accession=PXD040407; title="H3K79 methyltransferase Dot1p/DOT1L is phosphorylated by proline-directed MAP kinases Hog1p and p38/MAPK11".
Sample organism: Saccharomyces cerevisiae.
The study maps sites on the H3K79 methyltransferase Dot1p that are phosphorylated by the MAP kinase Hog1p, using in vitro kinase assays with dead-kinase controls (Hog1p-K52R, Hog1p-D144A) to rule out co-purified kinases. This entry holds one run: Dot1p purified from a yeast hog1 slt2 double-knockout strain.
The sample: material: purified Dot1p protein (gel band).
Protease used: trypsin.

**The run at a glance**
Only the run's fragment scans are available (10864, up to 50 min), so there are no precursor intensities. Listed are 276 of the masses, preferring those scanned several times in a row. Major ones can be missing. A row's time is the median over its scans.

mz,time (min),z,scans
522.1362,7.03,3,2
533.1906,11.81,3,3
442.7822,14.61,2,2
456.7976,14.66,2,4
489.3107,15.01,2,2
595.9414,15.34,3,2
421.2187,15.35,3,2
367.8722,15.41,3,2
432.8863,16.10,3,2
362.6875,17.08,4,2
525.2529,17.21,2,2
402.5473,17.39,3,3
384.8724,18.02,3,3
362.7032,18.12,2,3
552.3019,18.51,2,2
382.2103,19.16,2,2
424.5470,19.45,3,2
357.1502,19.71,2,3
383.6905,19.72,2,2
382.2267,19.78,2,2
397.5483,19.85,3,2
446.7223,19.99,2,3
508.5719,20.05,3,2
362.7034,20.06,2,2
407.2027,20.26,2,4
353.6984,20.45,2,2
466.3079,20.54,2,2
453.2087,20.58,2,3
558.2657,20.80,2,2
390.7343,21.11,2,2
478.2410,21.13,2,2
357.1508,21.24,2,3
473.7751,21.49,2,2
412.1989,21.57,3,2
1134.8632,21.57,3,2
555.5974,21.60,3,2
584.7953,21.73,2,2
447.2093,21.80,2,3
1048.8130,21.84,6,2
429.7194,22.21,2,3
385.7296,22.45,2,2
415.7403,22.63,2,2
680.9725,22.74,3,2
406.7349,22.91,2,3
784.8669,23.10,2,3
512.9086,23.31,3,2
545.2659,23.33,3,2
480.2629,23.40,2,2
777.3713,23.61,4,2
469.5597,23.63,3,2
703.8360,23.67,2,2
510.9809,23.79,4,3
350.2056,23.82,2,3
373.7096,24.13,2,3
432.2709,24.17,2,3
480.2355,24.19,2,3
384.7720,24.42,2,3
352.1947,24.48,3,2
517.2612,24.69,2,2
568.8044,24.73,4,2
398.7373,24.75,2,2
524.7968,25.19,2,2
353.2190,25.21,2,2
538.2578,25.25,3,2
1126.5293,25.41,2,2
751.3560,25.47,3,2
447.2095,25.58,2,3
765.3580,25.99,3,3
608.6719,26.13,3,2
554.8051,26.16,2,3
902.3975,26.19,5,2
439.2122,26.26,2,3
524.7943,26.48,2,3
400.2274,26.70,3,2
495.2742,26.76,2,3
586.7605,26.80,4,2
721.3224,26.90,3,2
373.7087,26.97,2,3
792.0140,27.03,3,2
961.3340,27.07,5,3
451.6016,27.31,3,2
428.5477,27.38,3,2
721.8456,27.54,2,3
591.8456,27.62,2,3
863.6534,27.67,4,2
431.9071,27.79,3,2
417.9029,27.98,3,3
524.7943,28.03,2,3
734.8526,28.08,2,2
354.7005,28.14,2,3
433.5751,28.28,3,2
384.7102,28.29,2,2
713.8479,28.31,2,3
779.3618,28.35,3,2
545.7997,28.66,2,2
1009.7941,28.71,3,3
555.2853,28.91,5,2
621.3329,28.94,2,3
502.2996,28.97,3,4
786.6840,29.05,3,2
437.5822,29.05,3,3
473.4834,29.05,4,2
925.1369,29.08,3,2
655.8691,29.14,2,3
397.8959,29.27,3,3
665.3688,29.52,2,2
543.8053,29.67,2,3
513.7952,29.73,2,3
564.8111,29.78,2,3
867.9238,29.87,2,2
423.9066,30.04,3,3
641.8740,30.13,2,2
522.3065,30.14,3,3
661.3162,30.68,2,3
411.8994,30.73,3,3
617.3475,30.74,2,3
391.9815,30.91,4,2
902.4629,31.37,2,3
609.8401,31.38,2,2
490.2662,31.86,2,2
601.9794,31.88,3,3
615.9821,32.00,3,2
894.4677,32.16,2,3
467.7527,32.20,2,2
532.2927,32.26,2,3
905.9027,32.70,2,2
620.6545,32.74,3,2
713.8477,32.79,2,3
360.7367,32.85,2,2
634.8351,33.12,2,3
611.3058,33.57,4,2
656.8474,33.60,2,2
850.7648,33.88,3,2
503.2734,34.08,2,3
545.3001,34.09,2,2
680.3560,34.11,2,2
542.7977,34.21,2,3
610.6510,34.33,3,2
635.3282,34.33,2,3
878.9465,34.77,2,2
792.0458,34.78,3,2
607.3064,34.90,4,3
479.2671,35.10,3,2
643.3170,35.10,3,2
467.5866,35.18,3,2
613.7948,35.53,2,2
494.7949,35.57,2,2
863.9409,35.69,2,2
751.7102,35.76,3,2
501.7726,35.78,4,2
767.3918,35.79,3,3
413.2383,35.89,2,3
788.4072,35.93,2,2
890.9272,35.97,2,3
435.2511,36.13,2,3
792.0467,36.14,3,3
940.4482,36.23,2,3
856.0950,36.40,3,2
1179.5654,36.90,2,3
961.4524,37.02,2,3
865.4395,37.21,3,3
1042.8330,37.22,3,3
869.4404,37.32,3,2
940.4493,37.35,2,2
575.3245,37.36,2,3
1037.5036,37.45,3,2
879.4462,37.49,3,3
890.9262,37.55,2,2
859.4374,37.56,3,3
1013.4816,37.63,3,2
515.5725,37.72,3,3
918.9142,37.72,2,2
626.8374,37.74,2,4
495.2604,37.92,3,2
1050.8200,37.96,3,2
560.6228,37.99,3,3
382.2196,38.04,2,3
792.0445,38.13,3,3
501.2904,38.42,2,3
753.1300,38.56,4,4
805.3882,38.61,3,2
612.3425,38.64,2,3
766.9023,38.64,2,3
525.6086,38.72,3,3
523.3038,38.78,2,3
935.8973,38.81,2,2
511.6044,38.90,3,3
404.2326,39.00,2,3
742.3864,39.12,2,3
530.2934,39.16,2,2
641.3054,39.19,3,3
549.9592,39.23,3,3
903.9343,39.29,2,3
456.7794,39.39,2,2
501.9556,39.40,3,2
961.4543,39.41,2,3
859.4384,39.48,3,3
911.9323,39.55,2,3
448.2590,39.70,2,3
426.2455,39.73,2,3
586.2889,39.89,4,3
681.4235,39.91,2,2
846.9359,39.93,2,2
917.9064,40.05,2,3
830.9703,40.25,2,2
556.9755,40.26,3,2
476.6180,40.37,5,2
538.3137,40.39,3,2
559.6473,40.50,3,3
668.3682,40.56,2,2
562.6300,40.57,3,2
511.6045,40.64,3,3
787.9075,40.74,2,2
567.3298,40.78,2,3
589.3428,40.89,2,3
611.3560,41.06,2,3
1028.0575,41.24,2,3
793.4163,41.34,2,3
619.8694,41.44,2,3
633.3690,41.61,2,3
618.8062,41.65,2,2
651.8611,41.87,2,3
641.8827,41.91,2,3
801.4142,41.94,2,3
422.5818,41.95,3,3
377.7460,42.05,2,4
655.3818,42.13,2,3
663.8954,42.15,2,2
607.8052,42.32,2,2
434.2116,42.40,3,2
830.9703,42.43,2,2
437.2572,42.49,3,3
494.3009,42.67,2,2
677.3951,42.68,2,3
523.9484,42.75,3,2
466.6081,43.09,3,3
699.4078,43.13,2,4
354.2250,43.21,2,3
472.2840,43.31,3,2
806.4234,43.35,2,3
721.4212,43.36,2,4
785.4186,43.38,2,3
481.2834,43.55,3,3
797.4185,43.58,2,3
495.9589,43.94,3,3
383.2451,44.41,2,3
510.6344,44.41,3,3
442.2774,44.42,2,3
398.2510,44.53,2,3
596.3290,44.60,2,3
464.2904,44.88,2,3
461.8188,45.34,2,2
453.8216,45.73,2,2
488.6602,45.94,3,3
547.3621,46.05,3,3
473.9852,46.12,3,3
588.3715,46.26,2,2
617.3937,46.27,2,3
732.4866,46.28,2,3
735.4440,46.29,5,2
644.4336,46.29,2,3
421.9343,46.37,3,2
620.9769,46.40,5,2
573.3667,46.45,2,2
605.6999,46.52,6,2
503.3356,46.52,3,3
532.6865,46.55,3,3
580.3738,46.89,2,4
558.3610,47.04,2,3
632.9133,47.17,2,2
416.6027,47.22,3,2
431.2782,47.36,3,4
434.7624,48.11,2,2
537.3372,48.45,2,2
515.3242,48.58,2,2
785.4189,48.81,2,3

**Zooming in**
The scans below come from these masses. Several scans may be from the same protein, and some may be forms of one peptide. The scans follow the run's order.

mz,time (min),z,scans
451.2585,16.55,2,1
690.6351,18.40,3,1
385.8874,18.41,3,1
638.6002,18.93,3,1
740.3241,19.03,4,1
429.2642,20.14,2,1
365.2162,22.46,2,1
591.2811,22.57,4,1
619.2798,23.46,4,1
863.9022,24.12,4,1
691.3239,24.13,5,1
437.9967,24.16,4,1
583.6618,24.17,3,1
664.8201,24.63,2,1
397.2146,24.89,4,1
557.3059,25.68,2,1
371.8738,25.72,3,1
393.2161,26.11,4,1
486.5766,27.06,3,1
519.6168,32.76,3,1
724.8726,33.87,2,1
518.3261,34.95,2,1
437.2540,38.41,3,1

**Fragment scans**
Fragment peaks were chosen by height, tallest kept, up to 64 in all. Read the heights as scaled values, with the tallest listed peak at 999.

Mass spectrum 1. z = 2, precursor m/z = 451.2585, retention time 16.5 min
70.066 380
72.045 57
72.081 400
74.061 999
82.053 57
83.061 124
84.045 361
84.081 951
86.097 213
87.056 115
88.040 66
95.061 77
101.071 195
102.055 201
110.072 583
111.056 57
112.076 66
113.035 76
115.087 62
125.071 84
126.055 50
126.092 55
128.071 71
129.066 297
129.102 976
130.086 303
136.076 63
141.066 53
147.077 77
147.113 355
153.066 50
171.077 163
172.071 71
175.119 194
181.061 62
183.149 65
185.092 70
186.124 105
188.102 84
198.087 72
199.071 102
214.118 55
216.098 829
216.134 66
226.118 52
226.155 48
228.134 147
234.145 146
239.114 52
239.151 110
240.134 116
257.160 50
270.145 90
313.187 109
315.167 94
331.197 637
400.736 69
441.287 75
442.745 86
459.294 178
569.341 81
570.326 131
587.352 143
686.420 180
What each peak is:
147.11: y1 +K
234.15: y2 +S
331.20: y3 +P
459.29: y4 +K
587.35: y5 +Q
686.42: y6 +V
400.74: y7++ +N
216.10: b2 +TN
315.17: b3 +V
129.10: y1-H2O
130.09: y1-NH3
216.13: y2-H2O
313.19: y3-H2O
441.29: y4-H2O
569.34: y5-H2O
570.33: y5-NH3
198.09: b2-H2O
199.07: b2-NH3
74.06: a1
188.10: a2
442.75: p-NH3++
185.09: int PS
186.12: int NV-CO
214.12: int NV
226.16: int KP
228.13: int VQ
257.16: int QK
70.07: imm. P
72.08: imm. V
84.05: imm. Q-NH3
84.08: imm. K-NH3
87.06: imm. N
101.07: imm. Q
Candidate sequences:
1) TNVQKPSK [99%]

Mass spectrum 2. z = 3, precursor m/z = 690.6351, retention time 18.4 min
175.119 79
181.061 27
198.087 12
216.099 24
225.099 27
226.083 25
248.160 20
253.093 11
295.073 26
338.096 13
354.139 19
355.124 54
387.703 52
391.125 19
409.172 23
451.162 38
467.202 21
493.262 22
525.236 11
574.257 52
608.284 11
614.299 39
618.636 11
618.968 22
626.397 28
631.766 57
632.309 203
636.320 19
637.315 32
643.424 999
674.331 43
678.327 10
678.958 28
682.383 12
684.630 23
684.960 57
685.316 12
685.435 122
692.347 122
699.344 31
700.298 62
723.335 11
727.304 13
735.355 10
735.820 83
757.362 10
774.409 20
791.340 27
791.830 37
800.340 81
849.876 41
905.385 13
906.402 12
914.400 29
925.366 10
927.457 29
What each peak is:
175.12: y1 +R
387.70: y6++
574.26: y9++ +EED
631.77: y10++ +D
700.30: y11++ +H
735.82: y12++ +A
800.34: y13++ +E
849.88: y14++ +V
914.40: y15++ +E
757.36: y6-NH3
727.30: y12-NH3++
791.83: y13-NH3++
225.10: b2-H2O
226.08: b2-NH3
354.14: b3-H2O
355.12: b3-NH3
791.34: b7-NH3
905.39: b8-H2O
684.63: p-H2O+++
684.96: p-NH3+++
Candidate sequences:
1) QNEVEAHDEEDNNSQRR [99%]

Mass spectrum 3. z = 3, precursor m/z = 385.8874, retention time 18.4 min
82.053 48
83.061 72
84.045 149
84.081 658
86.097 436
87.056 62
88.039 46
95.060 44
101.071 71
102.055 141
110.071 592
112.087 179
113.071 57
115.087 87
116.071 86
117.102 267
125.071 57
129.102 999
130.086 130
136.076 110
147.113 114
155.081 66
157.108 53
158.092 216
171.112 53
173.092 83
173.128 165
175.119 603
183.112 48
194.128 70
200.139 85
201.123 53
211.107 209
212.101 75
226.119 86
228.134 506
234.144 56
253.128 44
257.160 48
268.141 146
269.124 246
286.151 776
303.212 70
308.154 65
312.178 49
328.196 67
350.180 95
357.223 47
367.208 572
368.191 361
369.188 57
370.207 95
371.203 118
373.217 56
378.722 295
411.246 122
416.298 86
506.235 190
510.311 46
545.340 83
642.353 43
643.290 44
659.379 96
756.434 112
What each peak is:
175.12: y1 +R
303.21: y2 +K
416.30: y3 +L
545.34: y4 +E
659.38: y5 +N
756.43: y6 +P
378.72: y6++
200.14: b2 +AK
157.11: y1-H2O
158.09: y1-NH3
642.35: y5-NH3
370.21: y6-NH3++
183.11: b2-NH3
84.05: imm. E-H2O
84.08: imm. K-NH3
86.10: imm. L/I
87.06: imm. N
102.06: imm. E
112.09: imm. R-NH3
Candidate sequences:
1) AKEAPNELKR [99%]
Probably mixed in: RYADHVVHR (3+), giving y2 312.18, y3 411.25, b4 506.24, y4 510.31, b5 643.29

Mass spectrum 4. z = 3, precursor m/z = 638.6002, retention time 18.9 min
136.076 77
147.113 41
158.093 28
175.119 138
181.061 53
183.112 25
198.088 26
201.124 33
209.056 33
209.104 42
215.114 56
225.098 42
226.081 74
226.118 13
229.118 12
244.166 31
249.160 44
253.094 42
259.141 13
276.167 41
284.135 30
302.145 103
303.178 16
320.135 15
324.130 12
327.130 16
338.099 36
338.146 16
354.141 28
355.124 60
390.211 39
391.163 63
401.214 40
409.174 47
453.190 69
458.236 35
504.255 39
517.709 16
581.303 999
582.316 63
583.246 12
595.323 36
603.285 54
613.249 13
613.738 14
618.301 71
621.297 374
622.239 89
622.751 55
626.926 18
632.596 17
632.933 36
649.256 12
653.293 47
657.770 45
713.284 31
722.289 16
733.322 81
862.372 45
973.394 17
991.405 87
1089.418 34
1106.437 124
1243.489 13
Compared with scan 2, this peptide measures about 156.10 Da lighter. Shared peaks include that scan's y1. Shifted by that mass, divided by the ion's charge: scan 2's y11++ to 622.24 (y10++ here), y12++ to 657.77 (y11++ here), y13++ to 722.29 (y12++ here).
What each peak is:
175.12: y1 +R
303.18: y2 +Q
390.21: y3 +S
504.26: y4 +N
618.30: y5 +N
733.32: y6 +D
862.37: y7 +E
991.41: y8 +E
1106.44: y9 +D
1243.49: y10 +H
622.24: y10++
657.77: y11++ +A
722.29: y12++ +E
158.09: y1-NH3
973.39: y8-H2O
1089.42: y9-NH3
613.25: y10-H2O++
613.74: y10-NH3++
649.26: y11-NH3++
713.28: y12-H2O++
225.10: b2-H2O
226.08: b2-NH3
354.14: b3-H2O
355.12: b3-NH3
583.25: b5-NH3
653.29: b6-H2O
453.19: b8-H2O++
517.71: b9-H2O++
215.11: a2
632.60: p-H2O+++
632.93: p-NH3+++
320.14: int EAH-H2O
324.13: int AHD
338.15: int EAH
Candidate sequences:
1) QNEVEAHDEEDNNSQR [99%]

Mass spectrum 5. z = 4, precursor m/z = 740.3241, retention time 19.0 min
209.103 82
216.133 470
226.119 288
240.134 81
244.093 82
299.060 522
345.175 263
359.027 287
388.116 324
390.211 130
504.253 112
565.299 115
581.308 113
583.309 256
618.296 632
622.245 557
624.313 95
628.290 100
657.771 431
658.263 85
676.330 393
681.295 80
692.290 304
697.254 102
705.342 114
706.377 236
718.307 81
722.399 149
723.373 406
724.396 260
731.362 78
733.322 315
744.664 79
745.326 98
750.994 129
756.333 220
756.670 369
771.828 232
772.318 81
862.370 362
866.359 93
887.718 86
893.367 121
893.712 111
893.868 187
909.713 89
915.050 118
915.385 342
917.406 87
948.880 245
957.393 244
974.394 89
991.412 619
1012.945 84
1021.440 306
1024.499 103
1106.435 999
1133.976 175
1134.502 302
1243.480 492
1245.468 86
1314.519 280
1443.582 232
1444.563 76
Against scan 4, this peptide measures about 1044.49 Da heavier. The peaks in common include scan 4's y5, y6, y7, y8, y9, y10, y10++ and y11++.
What each peak is:
390.21: y3 +SQR
504.25: y4 +N
618.30: y5 +N
733.32: y6 +D
862.37: y7 +E
991.41: y8 +E
1106.44: y9 +D
1243.48: y10 +H
622.25: y10++
1314.52: y11 +A
657.77: y11++
1443.58: y12 +E
771.83: y13++ +V
893.37: y15++ +NE
957.39: y16++ +Q
1021.44: y17++ +K
681.30: y17+++
756.33: y19+++ +PQ
915.05: y23+++
216.13: b2 +SK
345.18: b3 +E
692.29: b6 +EM[Oxidation]A
917.41: b8 +PQ
974.39: y8-NH3
948.88: y16-NH3++
1012.95: y17-NH3++
628.29: b6-CH4SO
772.32: b7-NH3
209.10: int AH
226.12: int PQ
244.09: int NE
756.67: y19+++ 13C
893.87: y15++ 13C
915.39: y23+++ 13C
Candidate sequences:
1) SKEEM[Oxidation]APQKQNEVEAHDEEDNNSQR [99%]

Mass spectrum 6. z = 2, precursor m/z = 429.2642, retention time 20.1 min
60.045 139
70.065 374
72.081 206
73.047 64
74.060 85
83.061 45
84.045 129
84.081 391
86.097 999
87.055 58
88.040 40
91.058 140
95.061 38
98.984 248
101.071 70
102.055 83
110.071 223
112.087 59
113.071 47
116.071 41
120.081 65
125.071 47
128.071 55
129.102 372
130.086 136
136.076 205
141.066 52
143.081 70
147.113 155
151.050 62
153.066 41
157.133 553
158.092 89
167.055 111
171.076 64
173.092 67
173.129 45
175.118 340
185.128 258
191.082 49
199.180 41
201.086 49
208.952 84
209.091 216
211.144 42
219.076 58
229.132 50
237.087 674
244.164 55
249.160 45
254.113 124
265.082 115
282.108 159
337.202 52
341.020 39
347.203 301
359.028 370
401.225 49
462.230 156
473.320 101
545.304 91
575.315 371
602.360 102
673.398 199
What each peak is:
147.11: y1 +K
473.32: y4 +AVR
602.36: y5 +E
673.40: y6 +A
337.20: y6++
185.13: b2 +AL
129.10: y1-H2O
130.09: y1-NH3
347.20: b7-H2O++
157.13: a2
72.08: imm. V
84.05: imm. E-H2O
84.08: imm. K-NH3
86.10: imm. L/I
102.06: imm. E
112.09: imm. R-NH3
Candidate sequences:
1) ALAEAVRK [65%]

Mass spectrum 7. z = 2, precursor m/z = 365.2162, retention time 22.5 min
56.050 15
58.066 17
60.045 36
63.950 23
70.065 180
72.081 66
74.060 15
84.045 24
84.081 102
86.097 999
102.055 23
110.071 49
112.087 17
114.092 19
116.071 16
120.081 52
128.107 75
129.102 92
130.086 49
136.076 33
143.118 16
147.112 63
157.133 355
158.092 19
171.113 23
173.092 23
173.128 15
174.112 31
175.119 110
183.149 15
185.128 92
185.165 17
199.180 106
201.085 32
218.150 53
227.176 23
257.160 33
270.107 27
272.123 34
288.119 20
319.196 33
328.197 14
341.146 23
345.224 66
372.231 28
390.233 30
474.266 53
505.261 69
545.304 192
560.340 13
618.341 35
What each peak is:
175.12: y1 +R
345.22: y3 +AV
474.27: y4 +E
545.30: y5 +A
185.13: b2 +AL
158.09: y1-NH3
257.16: y2-NH3
328.20: y3-NH3
157.13: a2
143.12: int AV-CO
171.11: int AV
173.09: int AE-CO
201.09: int AE
272.12: int AEA
72.08: imm. V
84.05: imm. E-H2O
86.10: imm. L/I
102.06: imm. E
112.09: imm. R-NH3
Candidate sequences:
1) ALAEAVR [85%]

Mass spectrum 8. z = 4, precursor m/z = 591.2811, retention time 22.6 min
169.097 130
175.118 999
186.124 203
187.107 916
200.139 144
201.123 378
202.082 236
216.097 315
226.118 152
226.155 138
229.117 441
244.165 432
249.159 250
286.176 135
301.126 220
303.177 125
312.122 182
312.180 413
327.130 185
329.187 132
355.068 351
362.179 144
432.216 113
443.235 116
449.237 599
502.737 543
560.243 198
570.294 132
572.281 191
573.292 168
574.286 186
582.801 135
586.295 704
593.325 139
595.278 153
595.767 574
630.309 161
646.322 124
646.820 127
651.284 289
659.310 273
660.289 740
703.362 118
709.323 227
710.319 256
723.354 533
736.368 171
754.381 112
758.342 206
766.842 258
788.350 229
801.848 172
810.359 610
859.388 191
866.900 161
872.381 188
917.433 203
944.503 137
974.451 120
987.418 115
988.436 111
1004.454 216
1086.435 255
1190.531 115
What each peak is:
175.12: y1 +R
312.18: y2 +H
449.24: y3 +H
586.30: y4 +H
723.35: y5 +H
362.18: y5++
917.43: y7 +GH
1004.45: y8 +S
502.74: y8++
560.24: y9++ +D
1190.53: y10 +A
595.77: y10++
660.29: y11++ +E
766.84: y13++ +NV
810.36: y14++ +S
866.90: y15++ +L
974.45: y17++ +TN
187.11: b2 +SV
286.18: b3 +V
630.31: b6 +ETN
432.22: y3-NH3
651.28: y11-H2O++
801.85: y14-NH3++
169.10: b2-H2O
201.12: int LS
202.08: int SN
216.10: int TN
229.12: int VE
Candidate sequences:
1) SVVETNLSNVEADSGHHHHHR [99%]

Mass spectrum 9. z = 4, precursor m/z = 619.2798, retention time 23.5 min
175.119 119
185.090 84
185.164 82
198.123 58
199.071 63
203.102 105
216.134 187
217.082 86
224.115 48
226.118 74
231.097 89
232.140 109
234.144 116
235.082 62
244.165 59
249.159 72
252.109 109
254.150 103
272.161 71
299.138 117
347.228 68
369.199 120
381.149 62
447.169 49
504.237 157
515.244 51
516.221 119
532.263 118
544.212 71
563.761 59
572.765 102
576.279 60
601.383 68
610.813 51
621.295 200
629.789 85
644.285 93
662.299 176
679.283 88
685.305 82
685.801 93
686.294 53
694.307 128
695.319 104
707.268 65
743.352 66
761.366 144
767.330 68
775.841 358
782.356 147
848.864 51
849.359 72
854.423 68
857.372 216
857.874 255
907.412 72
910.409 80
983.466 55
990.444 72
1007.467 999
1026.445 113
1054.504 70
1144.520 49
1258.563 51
What each peak is:
175.12: y1 +R
232.14: y2 +G
369.20: y3 +H
532.26: y4 +Y
695.32: y5 +Y
782.36: y6 +S
910.41: y7 +Q
1007.47: y8 +P
504.24: y8++
1144.52: y9 +H
572.77: y9++
1258.56: y10 +N
629.79: y10++
694.31: y11++ +E
775.84: y12++ +Y
857.37: y13++ +Y
216.13: b2 +SK
662.30: b6
761.37: b7 +V
767.33: b19+++
990.44: y8-NH3
563.76: y9-H2O++
685.31: y11-H2O++
685.80: y11-NH3++
848.86: y13-NH3++
198.12: b2-H2O
515.24: b5-H2O
644.29: b6-H2O
743.35: b7-H2O
907.41: b8-NH3
199.07: int ES-H2O
203.10: int TE-CO
217.08: int ES
224.12: int NH-CO
226.12: int PQ
231.10: int TE
252.11: int NH
381.15: int ENH
447.17: int TESE
544.21: int YENH
849.36: y13-NH3++ 13C
857.87: y13++ 13C
Candidate sequences:
1) SKTESEVYYENHPQSYYHGR [99%]

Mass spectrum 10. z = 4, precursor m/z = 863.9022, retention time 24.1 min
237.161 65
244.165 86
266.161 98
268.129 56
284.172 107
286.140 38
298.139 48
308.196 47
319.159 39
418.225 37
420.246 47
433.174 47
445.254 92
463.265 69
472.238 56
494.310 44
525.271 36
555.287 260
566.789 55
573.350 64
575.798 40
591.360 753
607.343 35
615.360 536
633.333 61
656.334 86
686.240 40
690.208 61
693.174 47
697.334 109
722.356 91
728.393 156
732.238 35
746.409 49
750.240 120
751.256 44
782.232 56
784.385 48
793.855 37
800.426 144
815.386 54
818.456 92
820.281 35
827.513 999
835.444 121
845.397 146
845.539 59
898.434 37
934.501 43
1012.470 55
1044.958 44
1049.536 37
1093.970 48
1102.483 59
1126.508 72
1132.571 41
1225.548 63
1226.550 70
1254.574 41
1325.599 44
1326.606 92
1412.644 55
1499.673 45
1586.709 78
What each peak is:
284.17: y2 +HK
555.29: y5 +PSS
656.33: y6 +T
784.39: y7 +Q
898.43: y8 +N
1012.47: y9 +N
1126.51: y10 +N
1254.57: y11 +Q
1325.60: y12 +A
1412.64: y13 +S
1499.67: y14 +S
1586.71: y15 +S
793.86: y15++
1044.96: y20++
1102.48: y21++ +D
266.16: b2 +KH
722.36: b7
835.44: b8 +I
418.23: b8++
934.50: b9 +V
1049.54: b10 +D
525.27: b10++
575.80: b11++ +T
1093.97: y21-NH3++
1132.57: b11-H2O
566.79: b11-H2O++
1326.61: b26-NH3++
268.13: int TPS-H2O
286.14: int TPS
Candidate sequences:
1) KHPSNASIVDTVDSNSDVSSSAQNNNQTPSSHK [99%]

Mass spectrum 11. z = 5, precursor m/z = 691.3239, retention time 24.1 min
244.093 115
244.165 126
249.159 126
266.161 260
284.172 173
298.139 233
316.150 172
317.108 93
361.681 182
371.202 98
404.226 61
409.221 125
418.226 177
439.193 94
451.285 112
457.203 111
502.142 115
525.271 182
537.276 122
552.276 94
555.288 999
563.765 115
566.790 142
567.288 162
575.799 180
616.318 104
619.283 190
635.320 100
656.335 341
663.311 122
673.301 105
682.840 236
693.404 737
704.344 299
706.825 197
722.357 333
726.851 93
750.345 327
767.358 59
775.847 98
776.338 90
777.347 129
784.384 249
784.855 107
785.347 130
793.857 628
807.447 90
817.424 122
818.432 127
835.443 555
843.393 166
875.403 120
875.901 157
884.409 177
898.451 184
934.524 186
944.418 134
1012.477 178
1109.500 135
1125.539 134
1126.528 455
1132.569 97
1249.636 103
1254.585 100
Same neutral mass as scan 10, in a different charge state and at about the same time. The peaks in common include scan 10's y5, y6, y7, y8, y9, y10, y11 and y15++.
What each peak is:
284.17: y2 +HK
371.20: y3 +S
555.29: y5 +PS
656.34: y6 +T
784.38: y7 +Q
898.45: y8 +N
1012.48: y9 +N
1126.53: y10 +N
563.77: y10++
1254.59: y11 +Q
663.31: y12++ +A
706.83: y13++ +S
750.35: y14++ +S
793.86: y15++ +S
843.39: y16++ +V
944.42: y18++ +SD
266.16: b2 +KH
635.32: b6
722.36: b7 +S
361.68: b7++
835.44: b8 +I
418.23: b8++
934.52: b9 +V
525.27: b10++ +D
575.80: b11++ +T
1249.64: b12 +V
682.84: b13++ +D
884.41: b17++
537.28: y5-H2O
767.36: y7-NH3
1109.50: y10-NH3
619.28: y11-NH3++
784.86: y15-H2O++
785.35: y15-NH3++
704.34: b7-H2O
817.42: b8-H2O
409.22: b8-H2O++
1132.57: b11-H2O
566.79: b11-H2O++
567.29: b11-NH3++
616.32: b12-H2O++
875.40: b17-H2O++
875.90: b17-NH3++
807.45: a8
298.14: int VDT-H2O
316.15: int VDT
317.11: int DSN
457.20: int PSNAS
818.43: b8-H2O 13C
Candidate sequences:
1) KHPSNASIVDTVDSNSDVSSSAQNNNQTPSSHK [99%]

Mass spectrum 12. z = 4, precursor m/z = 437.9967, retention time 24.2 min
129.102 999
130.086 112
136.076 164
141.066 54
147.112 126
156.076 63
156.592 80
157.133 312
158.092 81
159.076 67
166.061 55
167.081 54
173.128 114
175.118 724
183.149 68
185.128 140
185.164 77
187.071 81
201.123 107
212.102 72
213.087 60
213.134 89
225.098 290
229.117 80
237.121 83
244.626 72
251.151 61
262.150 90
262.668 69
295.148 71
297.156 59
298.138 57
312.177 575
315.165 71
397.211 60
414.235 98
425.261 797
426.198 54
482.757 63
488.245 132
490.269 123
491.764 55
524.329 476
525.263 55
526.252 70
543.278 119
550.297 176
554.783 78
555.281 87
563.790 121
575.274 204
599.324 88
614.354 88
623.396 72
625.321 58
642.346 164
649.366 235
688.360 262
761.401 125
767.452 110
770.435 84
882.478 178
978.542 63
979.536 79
What each peak is:
175.12: y1 +R
312.18: y2 +H
156.59: y2++
425.26: y3 +I
213.13: y3++
524.33: y4 +V
262.67: y4++
623.40: y5 +V
767.45: y7 +GS
882.48: y8 +N[Deamidated]
979.54: y9 +P
490.27: y9++
315.17: b3 +KGE
414.24: b4 +V
543.28: b5 +E
642.35: b6 +V
770.44: b7 +K
491.76: b9++ +PN[Deamidated]
563.79: b11++ +GS
158.09: y1-NH3
295.15: y2-NH3
297.16: b3-H2O
298.14: b3-NH3
397.21: b4-NH3
525.26: b5-H2O
526.25: b5-NH3
625.32: b6-NH3
482.76: b9-H2O++
554.78: b11-H2O++
555.28: b11-NH3++
614.35: a6
159.08: int GE-CO
187.07: int GE
201.12: int EV-CO
213.09: int PN[Deamidated]
229.12: int EV
251.15: int IH
Candidate sequences:
1) KGEVEVKPN[Deamidated]GSVVIHR [99%]

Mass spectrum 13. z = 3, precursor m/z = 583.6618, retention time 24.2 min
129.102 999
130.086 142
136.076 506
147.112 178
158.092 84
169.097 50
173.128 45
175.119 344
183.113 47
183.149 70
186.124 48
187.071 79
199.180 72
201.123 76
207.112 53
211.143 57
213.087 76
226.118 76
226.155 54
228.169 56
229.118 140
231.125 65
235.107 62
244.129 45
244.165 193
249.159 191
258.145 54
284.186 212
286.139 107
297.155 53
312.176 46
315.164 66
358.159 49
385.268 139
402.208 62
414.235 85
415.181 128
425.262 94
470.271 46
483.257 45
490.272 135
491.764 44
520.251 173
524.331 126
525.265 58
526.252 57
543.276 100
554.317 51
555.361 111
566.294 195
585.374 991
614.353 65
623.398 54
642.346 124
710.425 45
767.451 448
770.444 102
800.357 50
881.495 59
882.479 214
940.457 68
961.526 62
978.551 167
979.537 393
The same neutral mass as scan 12, in a different charge state and at about the same time. Shared peaks include that scan's y2, y3, y4, y5, y7, y8, y9 and y9++.
What each peak is:
175.12: y1 +R
312.18: y2 +H
425.26: y3 +I
524.33: y4 +V
623.40: y5 +V
710.43: y6 +S
767.45: y7 +G
882.48: y8 +N[Deamidated]
979.54: y9 +P
490.27: y9++
554.32: y10++ +K
186.12: b2 +KG
315.16: b3 +E
414.24: b4 +V
543.28: b5 +E
642.35: b6 +V
770.44: b7 +K
491.76: b9++ +PN[Deamidated]
158.09: y1-NH3
961.53: y9-H2O
169.10: b2-NH3
297.16: b3-H2O
525.27: b5-H2O
526.25: b5-NH3
483.26: b9-NH3++
614.35: a6
226.12: int GSV-H2O
244.13: int GSV
286.14: int GEV
358.16: int EVE
415.18: int GEVE
Candidate sequences:
1) KGEVEVKPN[Deamidated]GSVVIHR [99%]

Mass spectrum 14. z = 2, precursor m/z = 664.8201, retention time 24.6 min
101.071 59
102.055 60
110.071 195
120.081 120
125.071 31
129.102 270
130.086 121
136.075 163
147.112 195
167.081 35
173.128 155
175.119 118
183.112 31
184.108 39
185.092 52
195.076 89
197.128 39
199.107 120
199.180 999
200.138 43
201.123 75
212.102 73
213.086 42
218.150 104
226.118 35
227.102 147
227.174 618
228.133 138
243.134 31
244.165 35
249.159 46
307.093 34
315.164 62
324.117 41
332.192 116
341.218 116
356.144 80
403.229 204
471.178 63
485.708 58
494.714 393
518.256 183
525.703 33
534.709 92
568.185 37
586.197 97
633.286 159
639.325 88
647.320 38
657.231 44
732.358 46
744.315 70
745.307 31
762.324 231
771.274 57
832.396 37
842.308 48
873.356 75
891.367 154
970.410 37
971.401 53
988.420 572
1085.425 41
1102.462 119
What each peak is:
147.11: y1 +K
218.15: y2 +A
332.19: y3 +N
403.23: y4 +A
518.26: y5 +D
633.29: y6 +D
762.32: y7 +E
891.37: y8 +E
988.42: y9 +P
494.71: y9++
1102.46: y10 +N
227.17: b2 +LL
341.22: b3 +N
129.10: y1-H2O
130.09: y1-NH3
200.14: y2-H2O
201.12: y2-NH3
315.16: y3-NH3
744.32: y7-H2O
873.36: y8-H2O
970.41: y9-H2O
971.40: y9-NH3
485.71: y9-H2O++
199.18: a2
184.11: int NP-CO
199.11: int PE-CO
212.10: int NP
227.10: int PE
228.13: int LN
356.14: int PEE
586.20: int PEEDD
657.23: int PEEDDA
102.06: imm. E
Candidate sequences:
1) LLNPEEDDANAK [99%]

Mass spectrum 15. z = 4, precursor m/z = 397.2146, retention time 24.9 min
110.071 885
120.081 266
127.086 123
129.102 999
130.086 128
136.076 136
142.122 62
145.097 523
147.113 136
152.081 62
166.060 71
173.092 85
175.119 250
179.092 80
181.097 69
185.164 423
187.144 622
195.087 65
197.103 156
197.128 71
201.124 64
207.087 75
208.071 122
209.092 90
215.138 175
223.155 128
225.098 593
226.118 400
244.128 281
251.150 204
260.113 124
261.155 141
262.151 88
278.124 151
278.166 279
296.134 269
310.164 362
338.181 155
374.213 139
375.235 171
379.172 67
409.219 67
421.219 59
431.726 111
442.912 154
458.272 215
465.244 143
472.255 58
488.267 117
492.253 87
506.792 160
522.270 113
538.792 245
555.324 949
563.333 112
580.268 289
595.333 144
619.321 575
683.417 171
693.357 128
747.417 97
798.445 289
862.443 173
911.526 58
What each peak is:
175.12: y1 +R
262.15: y2 +S
375.24: y3 +I
522.27: y4 +M[Oxidation]
619.32: y5 +P
310.16: y5++
747.42: y6 +K
374.21: y6++
862.44: y7 +D
431.73: y7++
488.27: y8++ +I
538.79: y9++ +T
595.33: y10++ +L
442.91: y11+++ +H
173.09: b2 +TA
458.27: y4-CH4SO
555.32: y5-CH4SO
278.17: y5-CH4SO++
683.42: y6-CH4SO
798.45: y7-CH4SO
911.53: y8-CH4SO
506.79: y9-CH4SO++
563.33: y10-CH4SO++
379.17: b4-H2O
492.25: b5-H2O
145.10: a2
278.12: int ASH-H2O
296.13: int ASH
338.18: int SHL
409.22: int ASHL
110.07: imm. H
Candidate sequences:
1) TASHLTIDKPM[Oxidation]ISR [99%]

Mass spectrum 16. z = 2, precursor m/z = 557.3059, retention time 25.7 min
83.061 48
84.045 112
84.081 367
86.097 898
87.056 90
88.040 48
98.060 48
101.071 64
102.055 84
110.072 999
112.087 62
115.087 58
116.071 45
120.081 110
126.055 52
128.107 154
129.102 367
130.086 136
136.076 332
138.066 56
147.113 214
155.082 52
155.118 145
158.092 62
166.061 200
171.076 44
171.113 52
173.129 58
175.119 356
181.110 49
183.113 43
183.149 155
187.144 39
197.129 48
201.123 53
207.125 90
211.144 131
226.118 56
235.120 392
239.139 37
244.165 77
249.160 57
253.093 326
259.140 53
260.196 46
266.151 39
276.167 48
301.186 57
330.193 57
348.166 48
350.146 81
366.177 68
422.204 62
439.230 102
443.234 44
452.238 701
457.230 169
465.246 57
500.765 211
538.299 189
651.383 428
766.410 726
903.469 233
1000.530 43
What each peak is:
175.12: y1 +R
276.17: y2 +T
439.23: y3 +Y
538.30: y4 +V
651.38: y5 +I
766.41: y6 +D
903.47: y7 +H
452.24: y7++
1000.53: y8 +P
500.77: y8++
211.14: b2 +IP
158.09: y1-NH3
259.14: y2-NH3
422.20: y3-NH3
443.23: y7-H2O++
330.19: b3-H2O
183.15: a2
207.13: int PH-CO
235.12: int PH
253.09: int HD
350.15: int PHD
366.18: int HDI
465.25: int HDIV
86.10: imm. L/I
88.04: imm. D
110.07: imm. H
112.09: imm. R-NH3
136.08: imm. Y
Candidate sequences:
1) IPHDIVYTR [99%]

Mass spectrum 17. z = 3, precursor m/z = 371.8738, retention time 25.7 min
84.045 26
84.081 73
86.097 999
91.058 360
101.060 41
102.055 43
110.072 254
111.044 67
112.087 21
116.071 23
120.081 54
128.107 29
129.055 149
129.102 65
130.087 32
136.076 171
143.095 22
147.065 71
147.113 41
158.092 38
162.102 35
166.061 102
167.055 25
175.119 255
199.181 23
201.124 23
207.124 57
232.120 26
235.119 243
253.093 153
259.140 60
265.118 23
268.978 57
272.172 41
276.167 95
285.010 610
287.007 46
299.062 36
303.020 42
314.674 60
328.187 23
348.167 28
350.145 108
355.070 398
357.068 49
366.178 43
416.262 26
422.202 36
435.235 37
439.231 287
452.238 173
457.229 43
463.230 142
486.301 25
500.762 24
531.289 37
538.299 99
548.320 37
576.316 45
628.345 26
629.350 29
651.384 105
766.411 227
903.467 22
The same neutral mass as scan 16, in a different charge state and at about the same time. Recurring here: that scan's y2, y3, y4, y5, y6, y7, y7++ and y8++.
What each peak is:
175.12: y1 +R
276.17: y2 +T
439.23: y3 +Y
538.30: y4 +V
651.38: y5 +I
766.41: y6 +D
903.47: y7 +H
452.24: y7++
500.76: y8++ +P
463.23: b4
232.12: b4++
576.32: b5 +I
158.09: y1-NH3
259.14: y2-NH3
422.20: y3-NH3
435.24: a4
548.32: a5
207.12: int PH-CO
235.12: int PH
253.09: int HD
265.12: int YT
328.19: int DIV
350.15: int PHD
366.18: int HDI
86.10: imm. L/I
110.07: imm. H
112.09: imm. R-NH3
136.08: imm. Y
Candidate sequences:
1) IPHDIVYTR [99%]

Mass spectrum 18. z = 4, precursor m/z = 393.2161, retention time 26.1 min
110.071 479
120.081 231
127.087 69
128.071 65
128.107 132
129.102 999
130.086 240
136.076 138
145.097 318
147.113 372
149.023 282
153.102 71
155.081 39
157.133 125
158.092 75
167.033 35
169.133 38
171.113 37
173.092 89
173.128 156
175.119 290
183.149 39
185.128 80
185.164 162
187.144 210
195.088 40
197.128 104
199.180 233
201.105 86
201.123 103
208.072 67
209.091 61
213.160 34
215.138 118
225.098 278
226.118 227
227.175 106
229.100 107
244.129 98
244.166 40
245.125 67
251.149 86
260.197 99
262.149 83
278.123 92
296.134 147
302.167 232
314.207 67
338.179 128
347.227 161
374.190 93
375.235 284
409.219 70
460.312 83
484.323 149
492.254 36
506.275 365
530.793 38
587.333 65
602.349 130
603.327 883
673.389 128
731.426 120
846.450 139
Relative to scan 15, the neutral mass is about 15.99 Da lighter. The peaks in common include scan 15's b2, y1, y2 and y3. Shifted by that mass, divided by the ion's charge: that scan's y4 to 506.28, y5 to 603.33, y5++ to 302.17, y6 to 731.43, y7 to 846.45.
What each peak is:
175.12: y1 +R
262.15: y2 +S
375.24: y3 +I
506.28: y4 +M
603.33: y5 +P
302.17: y5++
731.43: y6 +K
846.45: y7 +D
530.79: y9++ +TI
587.33: y10++ +L
173.09: b2 +TA
158.09: y1-NH3
245.13: y2-NH3
155.08: b2-H2O
492.25: b5-H2O
145.10: a2
278.12: int ASH-H2O
296.13: int ASH
409.22: int ASHL
110.07: imm. H
Candidate sequences:
1) TASHLTIDKPMISR [99%]

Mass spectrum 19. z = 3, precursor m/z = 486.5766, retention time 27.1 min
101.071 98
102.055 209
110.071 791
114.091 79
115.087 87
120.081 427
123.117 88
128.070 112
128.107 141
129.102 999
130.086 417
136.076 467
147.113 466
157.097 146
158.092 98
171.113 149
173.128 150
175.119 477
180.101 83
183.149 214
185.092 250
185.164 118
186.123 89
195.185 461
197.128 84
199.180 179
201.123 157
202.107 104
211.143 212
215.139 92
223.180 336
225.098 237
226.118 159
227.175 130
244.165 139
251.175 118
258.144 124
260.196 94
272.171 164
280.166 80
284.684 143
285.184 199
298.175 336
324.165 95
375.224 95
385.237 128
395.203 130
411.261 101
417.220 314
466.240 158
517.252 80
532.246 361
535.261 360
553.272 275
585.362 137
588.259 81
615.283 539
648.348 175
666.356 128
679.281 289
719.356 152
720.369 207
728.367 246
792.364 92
What each peak is:
175.12: y1 +R
417.22: y3 +NQ
532.25: y4 +D
679.28: y5 +M[Oxidation]
792.36: y6 +L
225.10: b2 +HS
324.17: b3 +V
395.20: b4 +A
466.24: b5 +A
553.27: b6 +S
666.36: b7 +L
158.09: y1-NH3
615.28: y5-CH4SO
728.37: y6-CH4SO
535.26: b6-H2O
648.35: b7-H2O
258.14: int SVA
101.07: imm. Q
110.07: imm. H
Candidate sequences:
1) HSVAASLLM[Oxidation]DNQR [99%]

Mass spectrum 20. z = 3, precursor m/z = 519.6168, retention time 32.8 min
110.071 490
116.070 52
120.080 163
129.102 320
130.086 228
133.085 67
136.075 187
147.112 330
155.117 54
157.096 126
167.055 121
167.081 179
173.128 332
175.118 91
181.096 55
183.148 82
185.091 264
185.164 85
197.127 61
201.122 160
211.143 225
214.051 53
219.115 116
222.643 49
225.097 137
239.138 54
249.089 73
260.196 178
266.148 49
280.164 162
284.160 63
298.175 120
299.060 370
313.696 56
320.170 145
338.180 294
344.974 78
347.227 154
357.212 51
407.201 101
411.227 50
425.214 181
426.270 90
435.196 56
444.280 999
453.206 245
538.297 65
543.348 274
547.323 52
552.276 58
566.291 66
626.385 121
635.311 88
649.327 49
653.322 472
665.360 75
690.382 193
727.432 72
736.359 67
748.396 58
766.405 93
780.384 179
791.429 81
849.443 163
What each peak is:
147.11: y1 +K
260.20: y2 +I
347.23: y3 +S
444.28: y4 +P
222.64: y4++
543.35: y5 +V
690.38: y6 +M[Oxidation]
791.43: y7 +T
201.12: b2 +SL
338.18: b3 +H
425.21: b4 +S
538.30: b5 +I
653.32: b6 +D
766.41: b7 +L
649.33: b12++
129.10: y1-H2O
130.09: y1-NH3
426.27: y4-H2O
626.39: y6-CH4SO
727.43: y7-CH4SO
320.17: b3-H2O
407.20: b4-H2O
635.31: b6-H2O
748.40: b7-H2O
849.44: b8-H2O
173.13: a2
157.10: int PS-CO
167.08: int PS-H2O
185.09: int PS
197.13: int VP
225.10: int HS
249.09: int TM[Oxidation]
266.15: int VPS-H2O
280.16: int PSI-H2O
284.16: int VPS
298.18: int PSI
453.21: int HSID
110.07: imm. H
Candidate sequences:
1) SLHSIDLTM[Oxidation]VPSIK [99%]

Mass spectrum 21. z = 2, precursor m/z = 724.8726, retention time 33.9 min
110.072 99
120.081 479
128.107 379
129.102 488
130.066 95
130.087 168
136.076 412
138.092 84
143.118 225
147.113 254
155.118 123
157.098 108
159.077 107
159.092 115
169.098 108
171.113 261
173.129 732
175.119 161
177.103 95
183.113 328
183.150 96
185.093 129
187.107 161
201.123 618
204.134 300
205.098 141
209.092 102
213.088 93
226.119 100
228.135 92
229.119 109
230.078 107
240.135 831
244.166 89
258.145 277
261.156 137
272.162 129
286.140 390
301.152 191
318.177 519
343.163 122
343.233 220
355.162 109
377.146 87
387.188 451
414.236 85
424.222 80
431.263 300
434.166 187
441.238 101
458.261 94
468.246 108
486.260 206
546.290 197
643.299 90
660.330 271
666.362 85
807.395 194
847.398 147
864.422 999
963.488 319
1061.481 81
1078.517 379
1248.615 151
What each peak is:
147.11: y1 +K
204.13: y2 +G
318.18: y3 +N
431.26: y4 +L
546.29: y5 +D
660.33: y6 +N
807.40: y7 +F
864.42: y8 +G
963.49: y9 +V
1078.52: y10 +D
1248.62: y12 +GL
201.12: b2 +VT
258.15: b3 +G
486.26: b5 +LD
129.10: y1-H2O
130.09: y1-NH3
187.11: y2-NH3
301.15: y3-NH3
414.24: y4-NH3
643.30: y6-NH3
847.40: y8-NH3
1061.48: y10-NH3
183.11: b2-H2O
240.14: b3-H2O
468.25: b5-H2O
173.13: a2
458.26: a5
143.12: int GL-CO
157.10: int VG
159.08: int TG
171.11: int GL
177.10: int GF-CO
205.10: int GF
228.14: int LN
229.12: int LD
230.08: int ND
272.16: int TGL
286.14: int GLD
343.16: int NDL
377.15: int FND
387.19: int TGLD
434.17: int GFND
120.08: imm. F
Candidate sequences:
1) VTGLDVGFNDLNGK [99%]

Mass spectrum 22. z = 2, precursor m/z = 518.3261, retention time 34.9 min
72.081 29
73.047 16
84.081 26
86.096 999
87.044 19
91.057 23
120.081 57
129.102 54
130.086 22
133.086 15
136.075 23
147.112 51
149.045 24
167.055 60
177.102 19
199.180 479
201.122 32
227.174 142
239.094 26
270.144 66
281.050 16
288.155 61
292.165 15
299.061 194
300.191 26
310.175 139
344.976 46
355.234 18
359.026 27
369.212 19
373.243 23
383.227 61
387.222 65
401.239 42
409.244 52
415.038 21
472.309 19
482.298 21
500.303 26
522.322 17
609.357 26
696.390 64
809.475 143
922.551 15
What each peak is:
147.11: y1 +K
310.18: y2 +Y
409.24: y3 +V
522.32: y4 +L
609.36: y5 +S
696.39: y6 +S
809.48: y7 +L
922.55: y8 +I
227.17: b2 +II
129.10: y1-H2O
130.09: y1-NH3
292.17: y2-H2O
199.18: a2
201.12: int LS
270.14: int LSS-H2O
288.16: int LSS
300.19: int SLV
387.22: int SSLV
401.24: int ILSS
72.08: imm. V
84.08: imm. K-NH3
86.10: imm. L/I
136.08: imm. Y
Candidate sequences:
1) IILSSLVYK [99%]

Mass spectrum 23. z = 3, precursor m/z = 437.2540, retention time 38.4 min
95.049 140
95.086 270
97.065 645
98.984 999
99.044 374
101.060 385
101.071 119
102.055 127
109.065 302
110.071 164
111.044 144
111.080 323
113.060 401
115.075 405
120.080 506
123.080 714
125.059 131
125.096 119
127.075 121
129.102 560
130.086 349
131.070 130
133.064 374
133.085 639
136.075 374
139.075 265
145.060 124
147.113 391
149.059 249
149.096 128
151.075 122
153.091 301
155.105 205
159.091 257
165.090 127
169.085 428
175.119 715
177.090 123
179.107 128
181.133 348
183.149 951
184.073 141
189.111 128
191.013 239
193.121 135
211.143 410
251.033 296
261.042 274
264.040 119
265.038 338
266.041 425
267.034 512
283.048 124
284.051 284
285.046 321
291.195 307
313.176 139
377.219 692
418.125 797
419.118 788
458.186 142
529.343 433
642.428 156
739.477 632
What each peak is:
175.12: y1 +R
529.34: y4 +LQL
642.43: y5 +I
739.48: y6 +P
145.06: b2 +GS
458.19: b5 +TDP
101.07: imm. Q
Candidate sequences:
1) GSTDPIPILQLR [90%]

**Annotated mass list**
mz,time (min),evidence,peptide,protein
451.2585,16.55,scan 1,TNVQKPSK,MHP1
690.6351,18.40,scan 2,QNEVEAHDEEDNNSQRR,MHP1
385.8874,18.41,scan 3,AKEAPNELKR,MHP1
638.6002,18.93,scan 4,QNEVEAHDEEDNNSQR,MHP1
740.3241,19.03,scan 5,SKEEM[Oxidation]APQKQNEVEAHDEEDNNSQR,MHP1
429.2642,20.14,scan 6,ALAEAVRK (uncertain),"MHP1, if the peptide is right"
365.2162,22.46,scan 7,ALAEAVR,MHP1
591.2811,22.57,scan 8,SVVETNLSNVEADSGHHHHHR,MHP1
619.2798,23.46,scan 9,SKTESEVYYENHPQSYYHGR,MHP1
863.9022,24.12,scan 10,KHPSNASIVDTVDSNSDVSSSAQNNNQTPSSHK,MHP1
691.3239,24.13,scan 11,KHPSNASIVDTVDSNSDVSSSAQNNNQTPSSHK,MHP1
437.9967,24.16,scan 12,KGEVEVKPN[Deamidated]GSVVIHR,MHP1
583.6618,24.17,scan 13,KGEVEVKPN[Deamidated]GSVVIHR,MHP1
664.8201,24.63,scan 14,LLNPEEDDANAK,MHP1
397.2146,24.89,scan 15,TASHLTIDKPM[Oxidation]ISR,MHP1
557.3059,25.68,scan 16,IPHDIVYTR,MHP1
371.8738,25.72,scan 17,IPHDIVYTR,MHP1
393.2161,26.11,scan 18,TASHLTIDKPMISR,MHP1
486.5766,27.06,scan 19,HSVAASLLM[Oxidation]DNQR,MHP1
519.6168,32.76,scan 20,SLHSIDLTM[Oxidation]VPSIK,MHP1
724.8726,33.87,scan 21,VTGLDVGFNDLNGK,MHP1
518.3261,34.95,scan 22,IILSSLVYK,MHP1
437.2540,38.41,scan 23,GSTDPIPILQLR,MHP1

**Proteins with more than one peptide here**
- Scans 1, 2, 3, 4, 5, 7, 8, 9, 10, 11, 12, 13, 14, 15, 16, 17, 18, 19, 20, 21, 22 and 23: 18 peptides of MAP-homologous protein 1 (MHP1, P43638). These scans cover residues 80-92, 113-133, 220-239, 351-383, 471-486, 513-550, 565-574, 588-601, 636-644, 664-675, 713-721, 751-772, 860-873 and 1004-1010 of its 1398 residues. Scan 6 may belong here too.